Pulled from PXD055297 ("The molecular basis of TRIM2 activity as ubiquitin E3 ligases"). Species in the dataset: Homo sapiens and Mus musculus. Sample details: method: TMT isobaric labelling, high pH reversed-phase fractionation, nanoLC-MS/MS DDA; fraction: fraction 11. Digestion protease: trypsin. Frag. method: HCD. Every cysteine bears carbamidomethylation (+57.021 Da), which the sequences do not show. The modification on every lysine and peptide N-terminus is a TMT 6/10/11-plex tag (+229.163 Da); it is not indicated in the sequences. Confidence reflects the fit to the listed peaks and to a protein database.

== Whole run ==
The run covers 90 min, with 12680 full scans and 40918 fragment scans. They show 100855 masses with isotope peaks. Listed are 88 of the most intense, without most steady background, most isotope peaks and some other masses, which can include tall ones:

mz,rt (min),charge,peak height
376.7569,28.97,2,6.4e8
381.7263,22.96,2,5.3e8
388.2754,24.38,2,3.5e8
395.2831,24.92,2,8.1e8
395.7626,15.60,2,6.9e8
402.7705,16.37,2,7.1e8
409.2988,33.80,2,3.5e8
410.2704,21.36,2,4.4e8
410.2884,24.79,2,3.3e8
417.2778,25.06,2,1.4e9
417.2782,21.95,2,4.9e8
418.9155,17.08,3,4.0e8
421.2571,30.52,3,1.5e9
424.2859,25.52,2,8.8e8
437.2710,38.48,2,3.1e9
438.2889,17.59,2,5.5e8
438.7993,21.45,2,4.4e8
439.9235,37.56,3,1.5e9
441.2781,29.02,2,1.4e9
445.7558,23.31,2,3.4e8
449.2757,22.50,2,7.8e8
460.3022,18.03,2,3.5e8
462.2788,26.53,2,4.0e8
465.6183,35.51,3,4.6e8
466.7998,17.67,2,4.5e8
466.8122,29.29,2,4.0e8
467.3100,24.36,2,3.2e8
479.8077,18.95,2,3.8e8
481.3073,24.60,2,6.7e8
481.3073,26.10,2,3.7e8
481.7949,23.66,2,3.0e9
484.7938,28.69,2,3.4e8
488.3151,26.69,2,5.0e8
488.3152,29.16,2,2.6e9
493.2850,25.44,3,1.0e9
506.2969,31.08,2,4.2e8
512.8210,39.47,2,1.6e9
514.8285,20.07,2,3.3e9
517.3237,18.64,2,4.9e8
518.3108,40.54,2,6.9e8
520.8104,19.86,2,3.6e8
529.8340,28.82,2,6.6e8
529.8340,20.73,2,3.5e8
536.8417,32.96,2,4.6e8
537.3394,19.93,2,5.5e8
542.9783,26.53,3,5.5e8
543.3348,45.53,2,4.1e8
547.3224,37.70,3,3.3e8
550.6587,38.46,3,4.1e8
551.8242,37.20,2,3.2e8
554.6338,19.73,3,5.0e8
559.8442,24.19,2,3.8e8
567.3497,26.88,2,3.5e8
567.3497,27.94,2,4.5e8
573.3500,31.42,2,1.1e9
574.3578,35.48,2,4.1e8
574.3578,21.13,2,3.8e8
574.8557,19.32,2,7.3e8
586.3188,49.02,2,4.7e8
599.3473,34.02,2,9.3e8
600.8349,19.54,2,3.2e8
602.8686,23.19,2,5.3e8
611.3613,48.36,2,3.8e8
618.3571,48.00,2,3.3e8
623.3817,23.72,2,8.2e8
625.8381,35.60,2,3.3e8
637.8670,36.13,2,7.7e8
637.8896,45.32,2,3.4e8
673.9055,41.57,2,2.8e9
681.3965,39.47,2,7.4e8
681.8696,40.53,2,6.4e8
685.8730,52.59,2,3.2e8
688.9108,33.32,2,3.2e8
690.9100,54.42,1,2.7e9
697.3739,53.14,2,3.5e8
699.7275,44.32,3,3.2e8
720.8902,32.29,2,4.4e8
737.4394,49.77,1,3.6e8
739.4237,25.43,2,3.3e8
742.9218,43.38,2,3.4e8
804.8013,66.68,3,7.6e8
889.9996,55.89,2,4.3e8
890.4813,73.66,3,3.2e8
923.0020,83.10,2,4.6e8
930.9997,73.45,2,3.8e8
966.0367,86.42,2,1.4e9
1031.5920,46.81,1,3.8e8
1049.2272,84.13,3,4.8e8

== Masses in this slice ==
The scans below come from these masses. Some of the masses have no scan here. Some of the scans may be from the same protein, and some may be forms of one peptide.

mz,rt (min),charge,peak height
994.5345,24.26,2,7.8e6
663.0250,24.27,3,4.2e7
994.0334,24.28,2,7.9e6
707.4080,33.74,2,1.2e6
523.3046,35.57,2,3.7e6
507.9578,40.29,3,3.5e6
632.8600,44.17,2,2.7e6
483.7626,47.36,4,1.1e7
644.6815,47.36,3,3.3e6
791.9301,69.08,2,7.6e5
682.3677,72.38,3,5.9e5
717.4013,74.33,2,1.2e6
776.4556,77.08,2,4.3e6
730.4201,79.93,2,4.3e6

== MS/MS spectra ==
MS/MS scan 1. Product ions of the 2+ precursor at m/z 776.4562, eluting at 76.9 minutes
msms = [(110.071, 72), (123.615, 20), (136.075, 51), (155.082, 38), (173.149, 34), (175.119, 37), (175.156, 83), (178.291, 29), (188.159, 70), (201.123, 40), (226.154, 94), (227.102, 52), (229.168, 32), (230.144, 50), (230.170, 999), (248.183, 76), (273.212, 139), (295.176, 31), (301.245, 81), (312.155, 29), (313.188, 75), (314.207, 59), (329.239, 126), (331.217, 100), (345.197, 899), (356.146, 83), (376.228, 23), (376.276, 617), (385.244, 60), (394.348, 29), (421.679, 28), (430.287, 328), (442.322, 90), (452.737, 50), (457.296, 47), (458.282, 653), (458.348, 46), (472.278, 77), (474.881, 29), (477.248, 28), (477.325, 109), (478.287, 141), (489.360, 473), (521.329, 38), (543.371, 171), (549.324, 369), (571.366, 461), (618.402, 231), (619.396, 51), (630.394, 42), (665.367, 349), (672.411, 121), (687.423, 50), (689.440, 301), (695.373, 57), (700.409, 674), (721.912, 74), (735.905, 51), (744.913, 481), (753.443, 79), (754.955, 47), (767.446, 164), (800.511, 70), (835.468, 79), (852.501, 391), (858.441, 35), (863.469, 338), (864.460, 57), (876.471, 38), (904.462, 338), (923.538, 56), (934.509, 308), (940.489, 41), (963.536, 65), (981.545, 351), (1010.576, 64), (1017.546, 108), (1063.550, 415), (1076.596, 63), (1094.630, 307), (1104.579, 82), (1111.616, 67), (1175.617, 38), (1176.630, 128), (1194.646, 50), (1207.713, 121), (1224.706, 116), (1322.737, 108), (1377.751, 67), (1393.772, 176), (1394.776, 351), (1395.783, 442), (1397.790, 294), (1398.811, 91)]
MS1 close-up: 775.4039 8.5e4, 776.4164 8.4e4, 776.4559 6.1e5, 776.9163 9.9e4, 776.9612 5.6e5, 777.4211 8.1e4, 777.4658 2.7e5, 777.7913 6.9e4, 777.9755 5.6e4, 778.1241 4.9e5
Sequences that fit: {"DIIEYAELK": "high, 99%"}
What each peak is: 376.276 is y1, 489.360 is y2, 618.402 is y3, 689.440 is y4, 852.501 is y5, 981.545 is y6, 1094.630 is y7, 1207.713 is y8, 345.197 is b1, 458.282 is b2, 571.366 is b3, 700.409 is b4, 863.469 is b5, 934.509 is b6, 1063.550 is b7, 1176.630 is b8, 672.411 is y4-NH3, 835.468 is y5-NH3, 963.536 is y6-H2O, 430.287 is a2, 543.371 is a3, 767.446 is parent-H2O^2, 136.075 is imm(Y), 230.170 is tag ion

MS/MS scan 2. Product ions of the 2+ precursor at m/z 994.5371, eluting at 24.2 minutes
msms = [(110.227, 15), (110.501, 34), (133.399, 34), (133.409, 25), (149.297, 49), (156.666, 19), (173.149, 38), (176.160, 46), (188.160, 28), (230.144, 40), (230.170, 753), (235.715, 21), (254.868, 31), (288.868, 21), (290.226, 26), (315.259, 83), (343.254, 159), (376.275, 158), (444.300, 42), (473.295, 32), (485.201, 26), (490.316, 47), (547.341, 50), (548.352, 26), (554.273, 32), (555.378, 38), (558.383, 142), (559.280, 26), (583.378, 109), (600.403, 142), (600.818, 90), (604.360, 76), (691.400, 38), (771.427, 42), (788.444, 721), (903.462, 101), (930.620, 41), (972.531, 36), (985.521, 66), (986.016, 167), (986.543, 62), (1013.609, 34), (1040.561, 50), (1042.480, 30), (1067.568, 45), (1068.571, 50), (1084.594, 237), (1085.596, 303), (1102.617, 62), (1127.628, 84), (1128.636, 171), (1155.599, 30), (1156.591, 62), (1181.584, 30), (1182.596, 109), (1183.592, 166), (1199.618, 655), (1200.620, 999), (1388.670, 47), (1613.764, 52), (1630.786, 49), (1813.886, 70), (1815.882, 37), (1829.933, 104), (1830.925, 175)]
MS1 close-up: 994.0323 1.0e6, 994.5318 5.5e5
Sequences that fit: {"ITRPGNTDDPSGGNK at M+1": "high, 99%"}
What each peak is: 376.275 is y1, 490.316 is y2, 547.341 is y3, 604.360 is y4, 691.400 is y5, 788.444 is y6, 903.462 is y7, 343.254 is b1, 444.300 is b2, 600.403 is b3, 1084.594 is b8, 1199.618 is b9, 473.295 is y2-NH3, 771.427 is y6-NH3, 583.378 is b3-NH3, 1067.568 is b8-NH3, 1182.596 is b9-NH3, 315.259 is a1, 985.521 is parent-NH3^2, 485.201 is internal-PGNTD, 230.170 is tag ion, 986.016 is parent-NH3^2+i, 1068.571 is b8-NH3+i, 1085.596 is b8+i, 1183.592 is b9-NH3+i, 1200.620 is b9+i

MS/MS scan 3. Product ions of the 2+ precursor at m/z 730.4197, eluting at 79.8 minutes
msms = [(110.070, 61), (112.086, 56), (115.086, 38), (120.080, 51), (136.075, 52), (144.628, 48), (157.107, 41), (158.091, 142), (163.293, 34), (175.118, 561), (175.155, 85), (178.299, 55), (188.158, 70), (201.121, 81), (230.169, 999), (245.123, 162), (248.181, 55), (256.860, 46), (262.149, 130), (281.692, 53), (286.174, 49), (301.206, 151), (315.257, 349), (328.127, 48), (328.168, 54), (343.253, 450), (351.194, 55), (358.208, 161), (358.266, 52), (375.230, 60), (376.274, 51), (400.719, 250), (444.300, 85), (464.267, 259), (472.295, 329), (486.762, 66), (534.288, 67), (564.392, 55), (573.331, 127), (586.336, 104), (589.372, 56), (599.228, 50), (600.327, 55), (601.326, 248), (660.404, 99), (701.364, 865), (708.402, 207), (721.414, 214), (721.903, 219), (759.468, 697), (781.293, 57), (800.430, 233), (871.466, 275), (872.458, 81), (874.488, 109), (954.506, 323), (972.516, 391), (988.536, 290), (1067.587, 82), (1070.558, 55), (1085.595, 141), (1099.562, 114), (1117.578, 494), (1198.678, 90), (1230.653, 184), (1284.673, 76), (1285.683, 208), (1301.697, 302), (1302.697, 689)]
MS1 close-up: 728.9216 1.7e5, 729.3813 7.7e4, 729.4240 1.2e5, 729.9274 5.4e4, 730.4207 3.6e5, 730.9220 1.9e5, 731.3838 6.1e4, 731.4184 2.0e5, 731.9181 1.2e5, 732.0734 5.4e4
Sequences that fit: {"IENDVATILSR": "high, 99%"}
What each peak is: 175.118 is y1, 262.149 is y2, 375.230 is y3, 660.404 is y6, 759.468 is y7, 874.488 is y8, 988.536 is y9, 1117.578 is y10, 343.253 is b1, 472.295 is b2, 586.336 is b3, 701.364 is b4, 800.430 is b5, 871.466 is b6, 972.516 is b7, 1085.595 is b8, 1198.678 is b9, 157.107 is y1-H2O, 158.091 is y1-NH3, 245.123 is y2-NH3, 358.208 is y3-NH3, 1099.562 is y10-H2O, 954.506 is b7-H2O, 1067.587 is b8-H2O, 315.257 is a1, 444.300 is a2, 721.414 is parent-H2O^2, 721.903 is parent-NH3^2, 201.121 is internal-LS, 286.174 is internal-ATI, 112.086 is imm(R-NH3), 230.169 is tag ion

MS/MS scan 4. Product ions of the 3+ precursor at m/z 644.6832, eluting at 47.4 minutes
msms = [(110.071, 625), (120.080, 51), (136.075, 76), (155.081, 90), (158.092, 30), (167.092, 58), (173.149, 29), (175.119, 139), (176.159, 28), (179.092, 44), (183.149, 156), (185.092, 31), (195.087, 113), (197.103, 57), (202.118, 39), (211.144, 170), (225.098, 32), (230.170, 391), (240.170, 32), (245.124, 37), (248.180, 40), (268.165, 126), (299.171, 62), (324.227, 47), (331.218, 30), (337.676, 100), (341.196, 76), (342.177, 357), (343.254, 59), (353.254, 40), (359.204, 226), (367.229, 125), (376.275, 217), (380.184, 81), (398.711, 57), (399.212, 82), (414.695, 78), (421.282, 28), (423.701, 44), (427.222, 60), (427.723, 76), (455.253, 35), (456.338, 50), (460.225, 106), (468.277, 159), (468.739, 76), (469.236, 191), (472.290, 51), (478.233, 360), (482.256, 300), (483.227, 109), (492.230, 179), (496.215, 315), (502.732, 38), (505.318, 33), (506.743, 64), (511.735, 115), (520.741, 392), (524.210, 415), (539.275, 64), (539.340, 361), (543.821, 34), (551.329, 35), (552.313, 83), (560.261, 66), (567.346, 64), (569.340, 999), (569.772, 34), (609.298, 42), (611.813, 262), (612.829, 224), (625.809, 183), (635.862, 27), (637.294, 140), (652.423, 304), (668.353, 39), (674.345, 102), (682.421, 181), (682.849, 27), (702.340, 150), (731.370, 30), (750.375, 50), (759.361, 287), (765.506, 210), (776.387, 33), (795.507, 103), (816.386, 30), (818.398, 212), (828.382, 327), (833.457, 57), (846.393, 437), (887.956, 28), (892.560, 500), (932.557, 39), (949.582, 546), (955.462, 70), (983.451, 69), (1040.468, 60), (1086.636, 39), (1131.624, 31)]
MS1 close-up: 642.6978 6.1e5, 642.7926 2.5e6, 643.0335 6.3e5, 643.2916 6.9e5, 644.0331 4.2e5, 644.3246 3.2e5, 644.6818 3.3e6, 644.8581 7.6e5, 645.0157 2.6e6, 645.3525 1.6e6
Sequences that fit: {"HDGYGSHGPLLPLPSR": "high, 99%"}
What each peak is: 175.119 is y1, 359.204 is y3, 472.290 is y4, 569.340 is y5, 682.421 is y6, 795.507 is y7, 892.560 is y8, 949.582 is y9, 1086.636 is y10, 543.821 is y10^2, 367.229 is b1, 482.256 is b2, 539.275 is b3, 702.340 is b4, 759.361 is b5, 380.184 is b5^2, 846.393 is b6, 423.701 is b6^2, 983.451 is b7, 492.230 is b7^2, 1040.468 is b8, 520.741 is b8^2, 625.809 is b10^2, 158.092 is y1-NH3, 245.124 is y2-NH3, 341.196 is y3-H2O, 342.177 is y3-NH3, 551.329 is y5-H2O, 552.313 is y5-NH3, 932.557 is y9-NH3, 828.382 is b6-H2O, 414.695 is b6-H2O^2, 483.227 is b7-H2O^2, 511.735 is b8-H2O^2, 560.261 is b9-H2O^2, 674.345 is a4, 731.370 is a5, 818.398 is a6, 955.462 is a7, 155.081 is internal-GP, 167.092 is internal-HG-CO, 183.149 is internal-PL-CO, 185.092 is internal-PS, 195.087 is internal-HG, 197.103 is internal-SH-CO, 211.144 is internal-PL, 225.098 is internal-SH, 268.165 is internal-GPL, 324.227 is internal-PLL, 421.282 is internal-PLLP, 110.071 is imm(H), 136.075 is imm(Y), 230.170 is tag ion

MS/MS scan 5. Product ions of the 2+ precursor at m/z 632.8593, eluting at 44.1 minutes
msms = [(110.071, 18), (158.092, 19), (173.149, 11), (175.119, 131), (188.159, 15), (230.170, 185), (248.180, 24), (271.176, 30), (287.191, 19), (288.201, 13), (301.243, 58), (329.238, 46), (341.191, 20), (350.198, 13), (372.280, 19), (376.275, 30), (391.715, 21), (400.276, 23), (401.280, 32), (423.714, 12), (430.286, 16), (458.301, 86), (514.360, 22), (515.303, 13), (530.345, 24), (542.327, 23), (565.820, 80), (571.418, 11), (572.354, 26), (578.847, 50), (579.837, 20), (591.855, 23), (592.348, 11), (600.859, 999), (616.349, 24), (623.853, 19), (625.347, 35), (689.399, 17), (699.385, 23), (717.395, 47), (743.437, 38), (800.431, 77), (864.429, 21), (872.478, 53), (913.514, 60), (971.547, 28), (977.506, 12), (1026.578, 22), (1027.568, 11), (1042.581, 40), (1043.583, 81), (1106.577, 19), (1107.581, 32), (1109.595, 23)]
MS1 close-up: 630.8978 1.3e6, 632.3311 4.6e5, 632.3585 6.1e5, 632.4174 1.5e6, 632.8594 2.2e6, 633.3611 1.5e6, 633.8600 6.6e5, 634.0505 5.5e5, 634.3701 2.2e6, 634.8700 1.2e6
Sequences that fit: {"VEGTTM(ox)LIR": "high, 99%"}
What each peak is: 175.119 is y1, 288.201 is y2, 401.280 is y3, 329.238 is b1, 515.303 is b3, 616.349 is b4, 717.395 is b5, 864.429 is b6, 977.506 is b7, 158.092 is y1-NH3, 271.176 is y2-NH3, 743.437 is y7-CH4SO, 872.478 is y8-CH4SO, 699.385 is b5-H2O, 800.431 is b6-CH4SO, 913.514 is b7-CH4SO, 301.243 is a1, 430.286 is a2, 689.399 is a5, 600.859 is parent-CH4SO^2, 623.853 is parent-H2O^2, 230.170 is tag ion

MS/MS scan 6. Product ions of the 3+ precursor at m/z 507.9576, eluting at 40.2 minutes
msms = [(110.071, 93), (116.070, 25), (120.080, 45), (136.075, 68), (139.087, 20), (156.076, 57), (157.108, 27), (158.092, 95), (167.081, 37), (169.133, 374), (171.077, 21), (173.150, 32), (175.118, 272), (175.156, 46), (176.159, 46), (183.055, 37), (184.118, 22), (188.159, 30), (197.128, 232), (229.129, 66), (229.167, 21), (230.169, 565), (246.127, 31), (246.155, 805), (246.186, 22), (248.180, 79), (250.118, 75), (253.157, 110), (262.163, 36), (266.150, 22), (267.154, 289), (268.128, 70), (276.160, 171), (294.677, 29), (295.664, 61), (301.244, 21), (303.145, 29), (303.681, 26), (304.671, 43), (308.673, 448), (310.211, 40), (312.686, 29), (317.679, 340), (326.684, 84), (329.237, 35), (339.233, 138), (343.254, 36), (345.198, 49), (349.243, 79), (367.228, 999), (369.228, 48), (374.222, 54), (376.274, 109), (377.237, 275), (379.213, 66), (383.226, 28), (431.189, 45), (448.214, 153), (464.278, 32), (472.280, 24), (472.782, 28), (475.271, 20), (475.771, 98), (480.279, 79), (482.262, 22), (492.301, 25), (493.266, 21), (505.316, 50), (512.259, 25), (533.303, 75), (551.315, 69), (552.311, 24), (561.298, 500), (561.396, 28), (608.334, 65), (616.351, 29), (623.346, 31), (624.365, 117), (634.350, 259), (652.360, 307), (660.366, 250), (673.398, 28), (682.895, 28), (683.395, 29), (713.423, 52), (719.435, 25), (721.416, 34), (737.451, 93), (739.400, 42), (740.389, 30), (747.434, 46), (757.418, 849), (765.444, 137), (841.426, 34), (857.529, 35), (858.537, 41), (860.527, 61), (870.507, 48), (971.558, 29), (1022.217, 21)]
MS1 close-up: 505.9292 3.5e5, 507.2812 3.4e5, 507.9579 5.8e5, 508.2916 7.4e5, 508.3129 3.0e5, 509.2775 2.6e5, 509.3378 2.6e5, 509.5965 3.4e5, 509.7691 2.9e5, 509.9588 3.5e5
Sequences that fit: {"HPSTLPVISDAR": "high, 99%"}
What each peak is: 175.118 is y1, 246.155 is y2, 448.214 is y4, 561.298 is y5, 660.366 is y6, 757.418 is y7, 379.213 is y7^2, 870.507 is y8, 971.558 is y9, 367.228 is b1, 184.118 is b1^2, 464.278 is b2, 551.315 is b3, 276.160 is b3^2, 652.360 is b4, 326.684 is b4^2, 765.444 is b5, 383.226 is b5^2, 157.108 is y1-H2O, 158.092 is y1-NH3, 229.129 is y2-NH3, 431.189 is y4-NH3, 740.389 is y7-NH3, 533.303 is b3-H2O, 267.154 is b3-H2O^2, 634.350 is b4-H2O, 317.679 is b4-H2O^2, 747.434 is b5-H2O, 374.222 is b5-H2O^2, 472.280 is b7-H2O^2, 339.233 is a1, 624.365 is a4, 737.451 is a5, 169.133 is internal-PV-CO, 197.128 is internal-PV, 310.211 is internal-LPV, 110.071 is imm(H), 230.169 is tag ion, 472.782 is b7-H2O^2+i

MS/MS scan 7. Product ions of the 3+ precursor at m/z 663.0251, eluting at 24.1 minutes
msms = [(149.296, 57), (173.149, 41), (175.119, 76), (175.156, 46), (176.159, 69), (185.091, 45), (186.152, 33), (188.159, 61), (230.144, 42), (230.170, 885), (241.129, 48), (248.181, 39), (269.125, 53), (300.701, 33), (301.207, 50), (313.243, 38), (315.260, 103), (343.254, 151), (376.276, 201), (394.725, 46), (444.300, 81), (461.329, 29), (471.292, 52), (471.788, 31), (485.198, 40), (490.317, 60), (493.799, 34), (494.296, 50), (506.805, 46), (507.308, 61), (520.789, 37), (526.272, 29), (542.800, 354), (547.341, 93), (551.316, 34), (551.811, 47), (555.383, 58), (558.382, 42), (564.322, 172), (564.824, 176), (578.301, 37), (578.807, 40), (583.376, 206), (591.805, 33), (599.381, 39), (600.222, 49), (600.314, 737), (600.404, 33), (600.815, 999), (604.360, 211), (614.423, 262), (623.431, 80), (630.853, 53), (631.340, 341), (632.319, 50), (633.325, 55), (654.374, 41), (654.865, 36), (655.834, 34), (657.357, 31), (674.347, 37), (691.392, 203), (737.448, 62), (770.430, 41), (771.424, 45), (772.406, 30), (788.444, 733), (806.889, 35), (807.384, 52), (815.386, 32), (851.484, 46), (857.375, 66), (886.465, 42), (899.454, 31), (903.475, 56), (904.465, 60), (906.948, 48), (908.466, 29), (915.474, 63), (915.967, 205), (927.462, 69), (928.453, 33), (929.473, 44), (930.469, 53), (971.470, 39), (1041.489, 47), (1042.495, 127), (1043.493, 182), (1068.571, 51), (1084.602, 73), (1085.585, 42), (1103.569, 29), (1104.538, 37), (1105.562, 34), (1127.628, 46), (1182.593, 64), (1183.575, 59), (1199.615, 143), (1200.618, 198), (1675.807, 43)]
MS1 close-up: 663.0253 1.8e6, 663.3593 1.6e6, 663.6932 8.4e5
Sequences that fit: {"ITRPGNTDDPSGGNK": "high, 99%"}
What each peak is: 376.276 is y1, 490.317 is y2, 547.341 is y3, 604.360 is y4, 691.392 is y5, 788.444 is y6, 394.725 is y6^2, 903.475 is y7, 343.254 is b1, 444.300 is b2, 600.404 is b3, 300.701 is b3^2, 1084.602 is b8, 542.800 is b8^2, 1199.615 is b9, 600.314 is b9^2, 770.430 is y6-H2O, 771.424 is y6-NH3, 583.376 is b3-NH3, 737.448 is b5-NH3, 851.484 is b6-NH3, 1182.593 is b9-NH3, 591.805 is b9-NH3^2, 315.260 is a1, 269.125 is internal-PGN, 485.198 is internal-PGNTD, 600.222 is internal-PGNTDD, 230.170 is tag ion, 600.815 is b9^2+i, 1200.618 is b9+i

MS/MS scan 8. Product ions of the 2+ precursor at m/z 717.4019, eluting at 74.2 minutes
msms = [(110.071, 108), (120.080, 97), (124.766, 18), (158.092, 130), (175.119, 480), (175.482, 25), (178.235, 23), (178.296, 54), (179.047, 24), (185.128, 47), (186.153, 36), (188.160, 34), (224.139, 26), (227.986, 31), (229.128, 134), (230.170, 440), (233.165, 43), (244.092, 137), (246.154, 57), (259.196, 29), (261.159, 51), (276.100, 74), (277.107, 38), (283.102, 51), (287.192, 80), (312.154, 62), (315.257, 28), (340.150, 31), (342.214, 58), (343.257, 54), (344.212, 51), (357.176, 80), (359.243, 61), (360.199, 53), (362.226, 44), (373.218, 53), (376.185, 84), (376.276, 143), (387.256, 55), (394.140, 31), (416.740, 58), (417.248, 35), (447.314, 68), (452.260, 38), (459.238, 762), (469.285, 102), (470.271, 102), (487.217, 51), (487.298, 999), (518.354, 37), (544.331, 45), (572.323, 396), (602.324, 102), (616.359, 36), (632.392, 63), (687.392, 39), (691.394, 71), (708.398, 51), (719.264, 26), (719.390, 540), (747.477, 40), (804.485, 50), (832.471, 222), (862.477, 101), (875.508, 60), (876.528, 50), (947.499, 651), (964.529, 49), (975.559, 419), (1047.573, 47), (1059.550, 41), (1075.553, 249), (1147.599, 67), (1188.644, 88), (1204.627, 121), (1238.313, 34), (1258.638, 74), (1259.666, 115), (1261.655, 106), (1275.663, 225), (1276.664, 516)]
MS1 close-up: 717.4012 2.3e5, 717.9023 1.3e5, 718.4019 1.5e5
Sequences that fit: {"GGDIFLDQLAR": "high, 99%"}
What each peak is: 175.119 is y1, 246.154 is y2, 359.243 is y3, 487.298 is y4, 602.324 is y5, 862.477 is y7, 975.559 is y8, 1147.599 is y10, 287.192 is b1, 344.212 is b2, 459.238 is b3, 572.323 is b4, 719.390 is b5, 832.471 is b6, 947.499 is b7, 1075.553 is b8, 1188.644 is b9, 1259.666 is b10, 158.092 is y1-NH3, 229.128 is y2-NH3, 342.214 is y3-NH3, 469.285 is y4-H2O, 470.271 is y4-NH3, 259.196 is a1, 544.331 is a4, 691.394 is a5, 804.485 is a6, 708.398 is parent-H2O^2, 185.128 is internal-LA, 233.165 is internal-IF-CO, 244.092 is internal-DQ, 261.159 is internal-IF, 357.176 is internal-LDQ, 376.185 is internal-DIF, 120.080 is imm(F), 230.170 is tag ion

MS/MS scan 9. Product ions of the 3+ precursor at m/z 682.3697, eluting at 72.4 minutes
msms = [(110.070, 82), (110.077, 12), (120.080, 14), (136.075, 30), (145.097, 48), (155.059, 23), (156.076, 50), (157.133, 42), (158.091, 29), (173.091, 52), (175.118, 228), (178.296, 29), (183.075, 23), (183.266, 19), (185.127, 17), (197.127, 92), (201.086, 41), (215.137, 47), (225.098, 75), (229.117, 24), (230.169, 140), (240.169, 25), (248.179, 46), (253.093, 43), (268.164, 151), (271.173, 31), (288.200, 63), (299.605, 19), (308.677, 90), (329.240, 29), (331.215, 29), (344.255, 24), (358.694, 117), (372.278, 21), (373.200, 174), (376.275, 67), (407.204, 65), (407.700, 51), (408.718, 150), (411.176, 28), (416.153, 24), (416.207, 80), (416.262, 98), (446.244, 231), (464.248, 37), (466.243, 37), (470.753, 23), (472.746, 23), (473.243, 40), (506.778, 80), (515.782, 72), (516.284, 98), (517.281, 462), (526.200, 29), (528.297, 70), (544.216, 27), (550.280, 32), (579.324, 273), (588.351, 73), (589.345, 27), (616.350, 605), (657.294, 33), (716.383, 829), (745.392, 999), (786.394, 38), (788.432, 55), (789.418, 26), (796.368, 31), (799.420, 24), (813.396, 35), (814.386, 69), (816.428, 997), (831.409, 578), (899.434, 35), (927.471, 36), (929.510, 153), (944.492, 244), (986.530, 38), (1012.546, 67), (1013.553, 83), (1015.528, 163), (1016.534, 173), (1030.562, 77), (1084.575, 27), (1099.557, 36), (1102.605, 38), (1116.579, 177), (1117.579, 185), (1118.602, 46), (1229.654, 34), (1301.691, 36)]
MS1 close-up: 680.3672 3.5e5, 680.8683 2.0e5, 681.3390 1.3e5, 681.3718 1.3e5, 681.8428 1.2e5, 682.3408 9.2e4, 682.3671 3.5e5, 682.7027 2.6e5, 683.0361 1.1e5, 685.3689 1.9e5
Sequences that fit: {"TDAVEALTALN(deam)HYQIR": "high, 99%"}
What each peak is: 175.118 is y1, 288.200 is y2, 416.262 is y3, 579.324 is y4, 716.383 is y5, 358.694 is y5^2, 831.409 is y6, 416.207 is y6^2, 944.492 is y7, 472.746 is y7^2, 1015.528 is y8, 1116.579 is y9, 1229.654 is y10, 331.215 is b1, 446.244 is b2, 517.281 is b3, 616.350 is b4, 745.392 is b5, 816.428 is b6, 929.510 is b7, 1030.562 is b8, 158.091 is y1-NH3, 271.173 is y2-NH3, 814.386 is y6-NH3, 927.471 is y7-NH3, 1099.557 is y9-NH3, 550.280 is y9-NH3^2, 1012.546 is b8-H2O, 588.351 is a4, 788.432 is a6, 145.097 is internal-TA-CO, 157.133 is internal-AL-CO, 173.091 is internal-TA, 183.075 is internal-EA-H2O, 185.127 is internal-AL, 197.127 is internal-LT-H2O, 201.086 is internal-EA, 215.137 is internal-LT, 225.098 is internal-N(deam)H-CO, 229.117 is internal-VE, 253.093 is internal-N(deam)H, 416.153 is internal-N(deam)HY, 544.216 is internal-N(deam)HYQ, 110.070 is imm(H), 136.075 is imm(Y), 230.169 is tag ion, 1013.553 is b8-H2O+i, 1016.534 is y8+i, 1117.579 is y9+i

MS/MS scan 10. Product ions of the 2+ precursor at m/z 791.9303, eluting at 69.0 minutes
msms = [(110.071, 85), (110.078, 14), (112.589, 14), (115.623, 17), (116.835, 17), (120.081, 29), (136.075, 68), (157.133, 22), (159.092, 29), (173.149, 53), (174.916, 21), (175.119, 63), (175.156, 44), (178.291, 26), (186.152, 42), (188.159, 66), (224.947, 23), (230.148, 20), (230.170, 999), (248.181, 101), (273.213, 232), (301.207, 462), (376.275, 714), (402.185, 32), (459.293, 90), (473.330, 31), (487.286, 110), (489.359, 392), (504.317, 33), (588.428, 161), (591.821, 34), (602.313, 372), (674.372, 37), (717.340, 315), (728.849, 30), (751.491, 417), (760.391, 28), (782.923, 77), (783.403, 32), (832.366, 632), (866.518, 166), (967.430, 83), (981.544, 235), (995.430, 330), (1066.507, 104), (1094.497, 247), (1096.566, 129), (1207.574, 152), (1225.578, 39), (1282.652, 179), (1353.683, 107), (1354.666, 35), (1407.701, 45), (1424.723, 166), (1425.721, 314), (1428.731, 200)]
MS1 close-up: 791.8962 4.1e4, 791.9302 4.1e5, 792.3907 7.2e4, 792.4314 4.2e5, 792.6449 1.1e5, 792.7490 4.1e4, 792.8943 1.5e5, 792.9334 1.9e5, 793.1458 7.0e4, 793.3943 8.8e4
Sequences that fit: {"AWDDDYVLK": "high, 99%"}
What each peak is: 376.275 is y1, 489.359 is y2, 588.428 is y3, 751.491 is y4, 866.518 is y5, 981.544 is y6, 1096.566 is y7, 1282.652 is y8, 301.207 is b1, 487.286 is b2, 602.313 is b3, 717.340 is b4, 832.366 is b5, 995.430 is b6, 1094.497 is b7, 1207.574 is b8, 273.213 is a1, 459.293 is a2, 967.430 is a6, 1066.507 is a7, 782.923 is parent-H2O^2, 136.075 is imm(Y), 159.092 is imm(W), 230.170 is tag ion

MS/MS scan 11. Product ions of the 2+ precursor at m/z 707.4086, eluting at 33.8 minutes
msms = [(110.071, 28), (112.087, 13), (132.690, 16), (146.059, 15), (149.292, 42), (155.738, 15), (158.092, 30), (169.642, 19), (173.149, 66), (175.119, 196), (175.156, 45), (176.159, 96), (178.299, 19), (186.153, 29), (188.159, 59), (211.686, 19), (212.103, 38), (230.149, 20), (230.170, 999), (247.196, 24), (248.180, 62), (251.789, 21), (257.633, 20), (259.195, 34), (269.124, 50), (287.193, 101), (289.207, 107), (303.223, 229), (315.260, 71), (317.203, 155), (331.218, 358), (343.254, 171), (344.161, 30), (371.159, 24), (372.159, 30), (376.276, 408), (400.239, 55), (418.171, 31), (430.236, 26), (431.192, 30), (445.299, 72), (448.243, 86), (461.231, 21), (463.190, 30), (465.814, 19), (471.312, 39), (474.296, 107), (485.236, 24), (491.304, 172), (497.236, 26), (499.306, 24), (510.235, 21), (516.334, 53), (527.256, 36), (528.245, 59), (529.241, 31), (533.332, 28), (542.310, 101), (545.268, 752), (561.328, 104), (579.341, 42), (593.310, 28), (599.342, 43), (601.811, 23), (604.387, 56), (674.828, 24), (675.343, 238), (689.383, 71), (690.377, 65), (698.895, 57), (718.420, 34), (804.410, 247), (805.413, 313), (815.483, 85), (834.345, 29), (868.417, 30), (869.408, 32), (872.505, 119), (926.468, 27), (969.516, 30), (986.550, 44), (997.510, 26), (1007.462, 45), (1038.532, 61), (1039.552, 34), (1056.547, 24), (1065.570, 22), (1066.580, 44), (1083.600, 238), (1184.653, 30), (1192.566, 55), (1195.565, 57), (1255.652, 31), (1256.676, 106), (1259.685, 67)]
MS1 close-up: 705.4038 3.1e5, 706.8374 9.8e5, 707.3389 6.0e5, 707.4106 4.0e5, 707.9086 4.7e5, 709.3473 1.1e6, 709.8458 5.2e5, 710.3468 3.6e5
Sequences that fit: {"TPNGPNIDK": "high, 99%"}
What each peak is: 376.276 is y1, 491.304 is y2, 604.387 is y3, 815.483 is y5, 872.505 is y6, 986.550 is y7, 1083.600 is y8, 331.218 is b1, 542.310 is b3, 599.342 is b4, 1038.532 is b8, 969.516 is y7-NH3, 1066.580 is y8-NH3, 303.223 is a1, 698.895 is parent-NH3^2, 269.124 is internal-PNG, 230.170 is tag ion

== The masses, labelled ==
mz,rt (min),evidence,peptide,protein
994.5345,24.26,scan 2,ITRPGNTDDPSGGNK at M+1,Hnrnpll
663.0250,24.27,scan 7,ITRPGNTDDPSGGNK,Hnrnpll
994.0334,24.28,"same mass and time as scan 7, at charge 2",ITRPGNTDDPSGGNK,Hnrnpll
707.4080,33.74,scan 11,TPNGPNIDK,Hsph1
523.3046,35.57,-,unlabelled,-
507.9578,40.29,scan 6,HPSTLPVISDAR,Wasf1
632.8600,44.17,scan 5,VEGTTM(ox)LIR,Iba57
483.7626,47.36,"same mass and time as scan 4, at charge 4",HDGYGSHGPLLPLPSR,Hnrnpll
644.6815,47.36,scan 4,HDGYGSHGPLLPLPSR,Hnrnpll
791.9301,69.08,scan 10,AWDDDYVLK,Hectd1
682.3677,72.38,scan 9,TDAVEALTALN(deam)HYQIR,Hnrnpll
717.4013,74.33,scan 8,GGDIFLDQLAR,Hectd1
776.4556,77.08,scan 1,DIIEYAELK,Cyfip2
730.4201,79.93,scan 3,IENDVATILSR,Wasf1

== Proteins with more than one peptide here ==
- Scans 2, 4, 7 and 9: 3 peptides of Heterogeneous nuclear ribonucleoprotein L-like (Hnrnpll, Q921F4). These scans cover residues 202-216, 337-352 and 556-571 of its 591 residues.
- Scans 3 and 6: 2 peptides of Actin-binding protein WASF1 (Wasf1, Q8R5H6). These scans cover residues 487-498 and 527-537 of its 559 residues.
- Scans 8 and 10: 2 peptides of E3 ubiquitin-protein ligase HECTD1 (Hectd1, Q69ZR2). These scans cover residues 608-618 and 1765-1773 of its 2618 residues.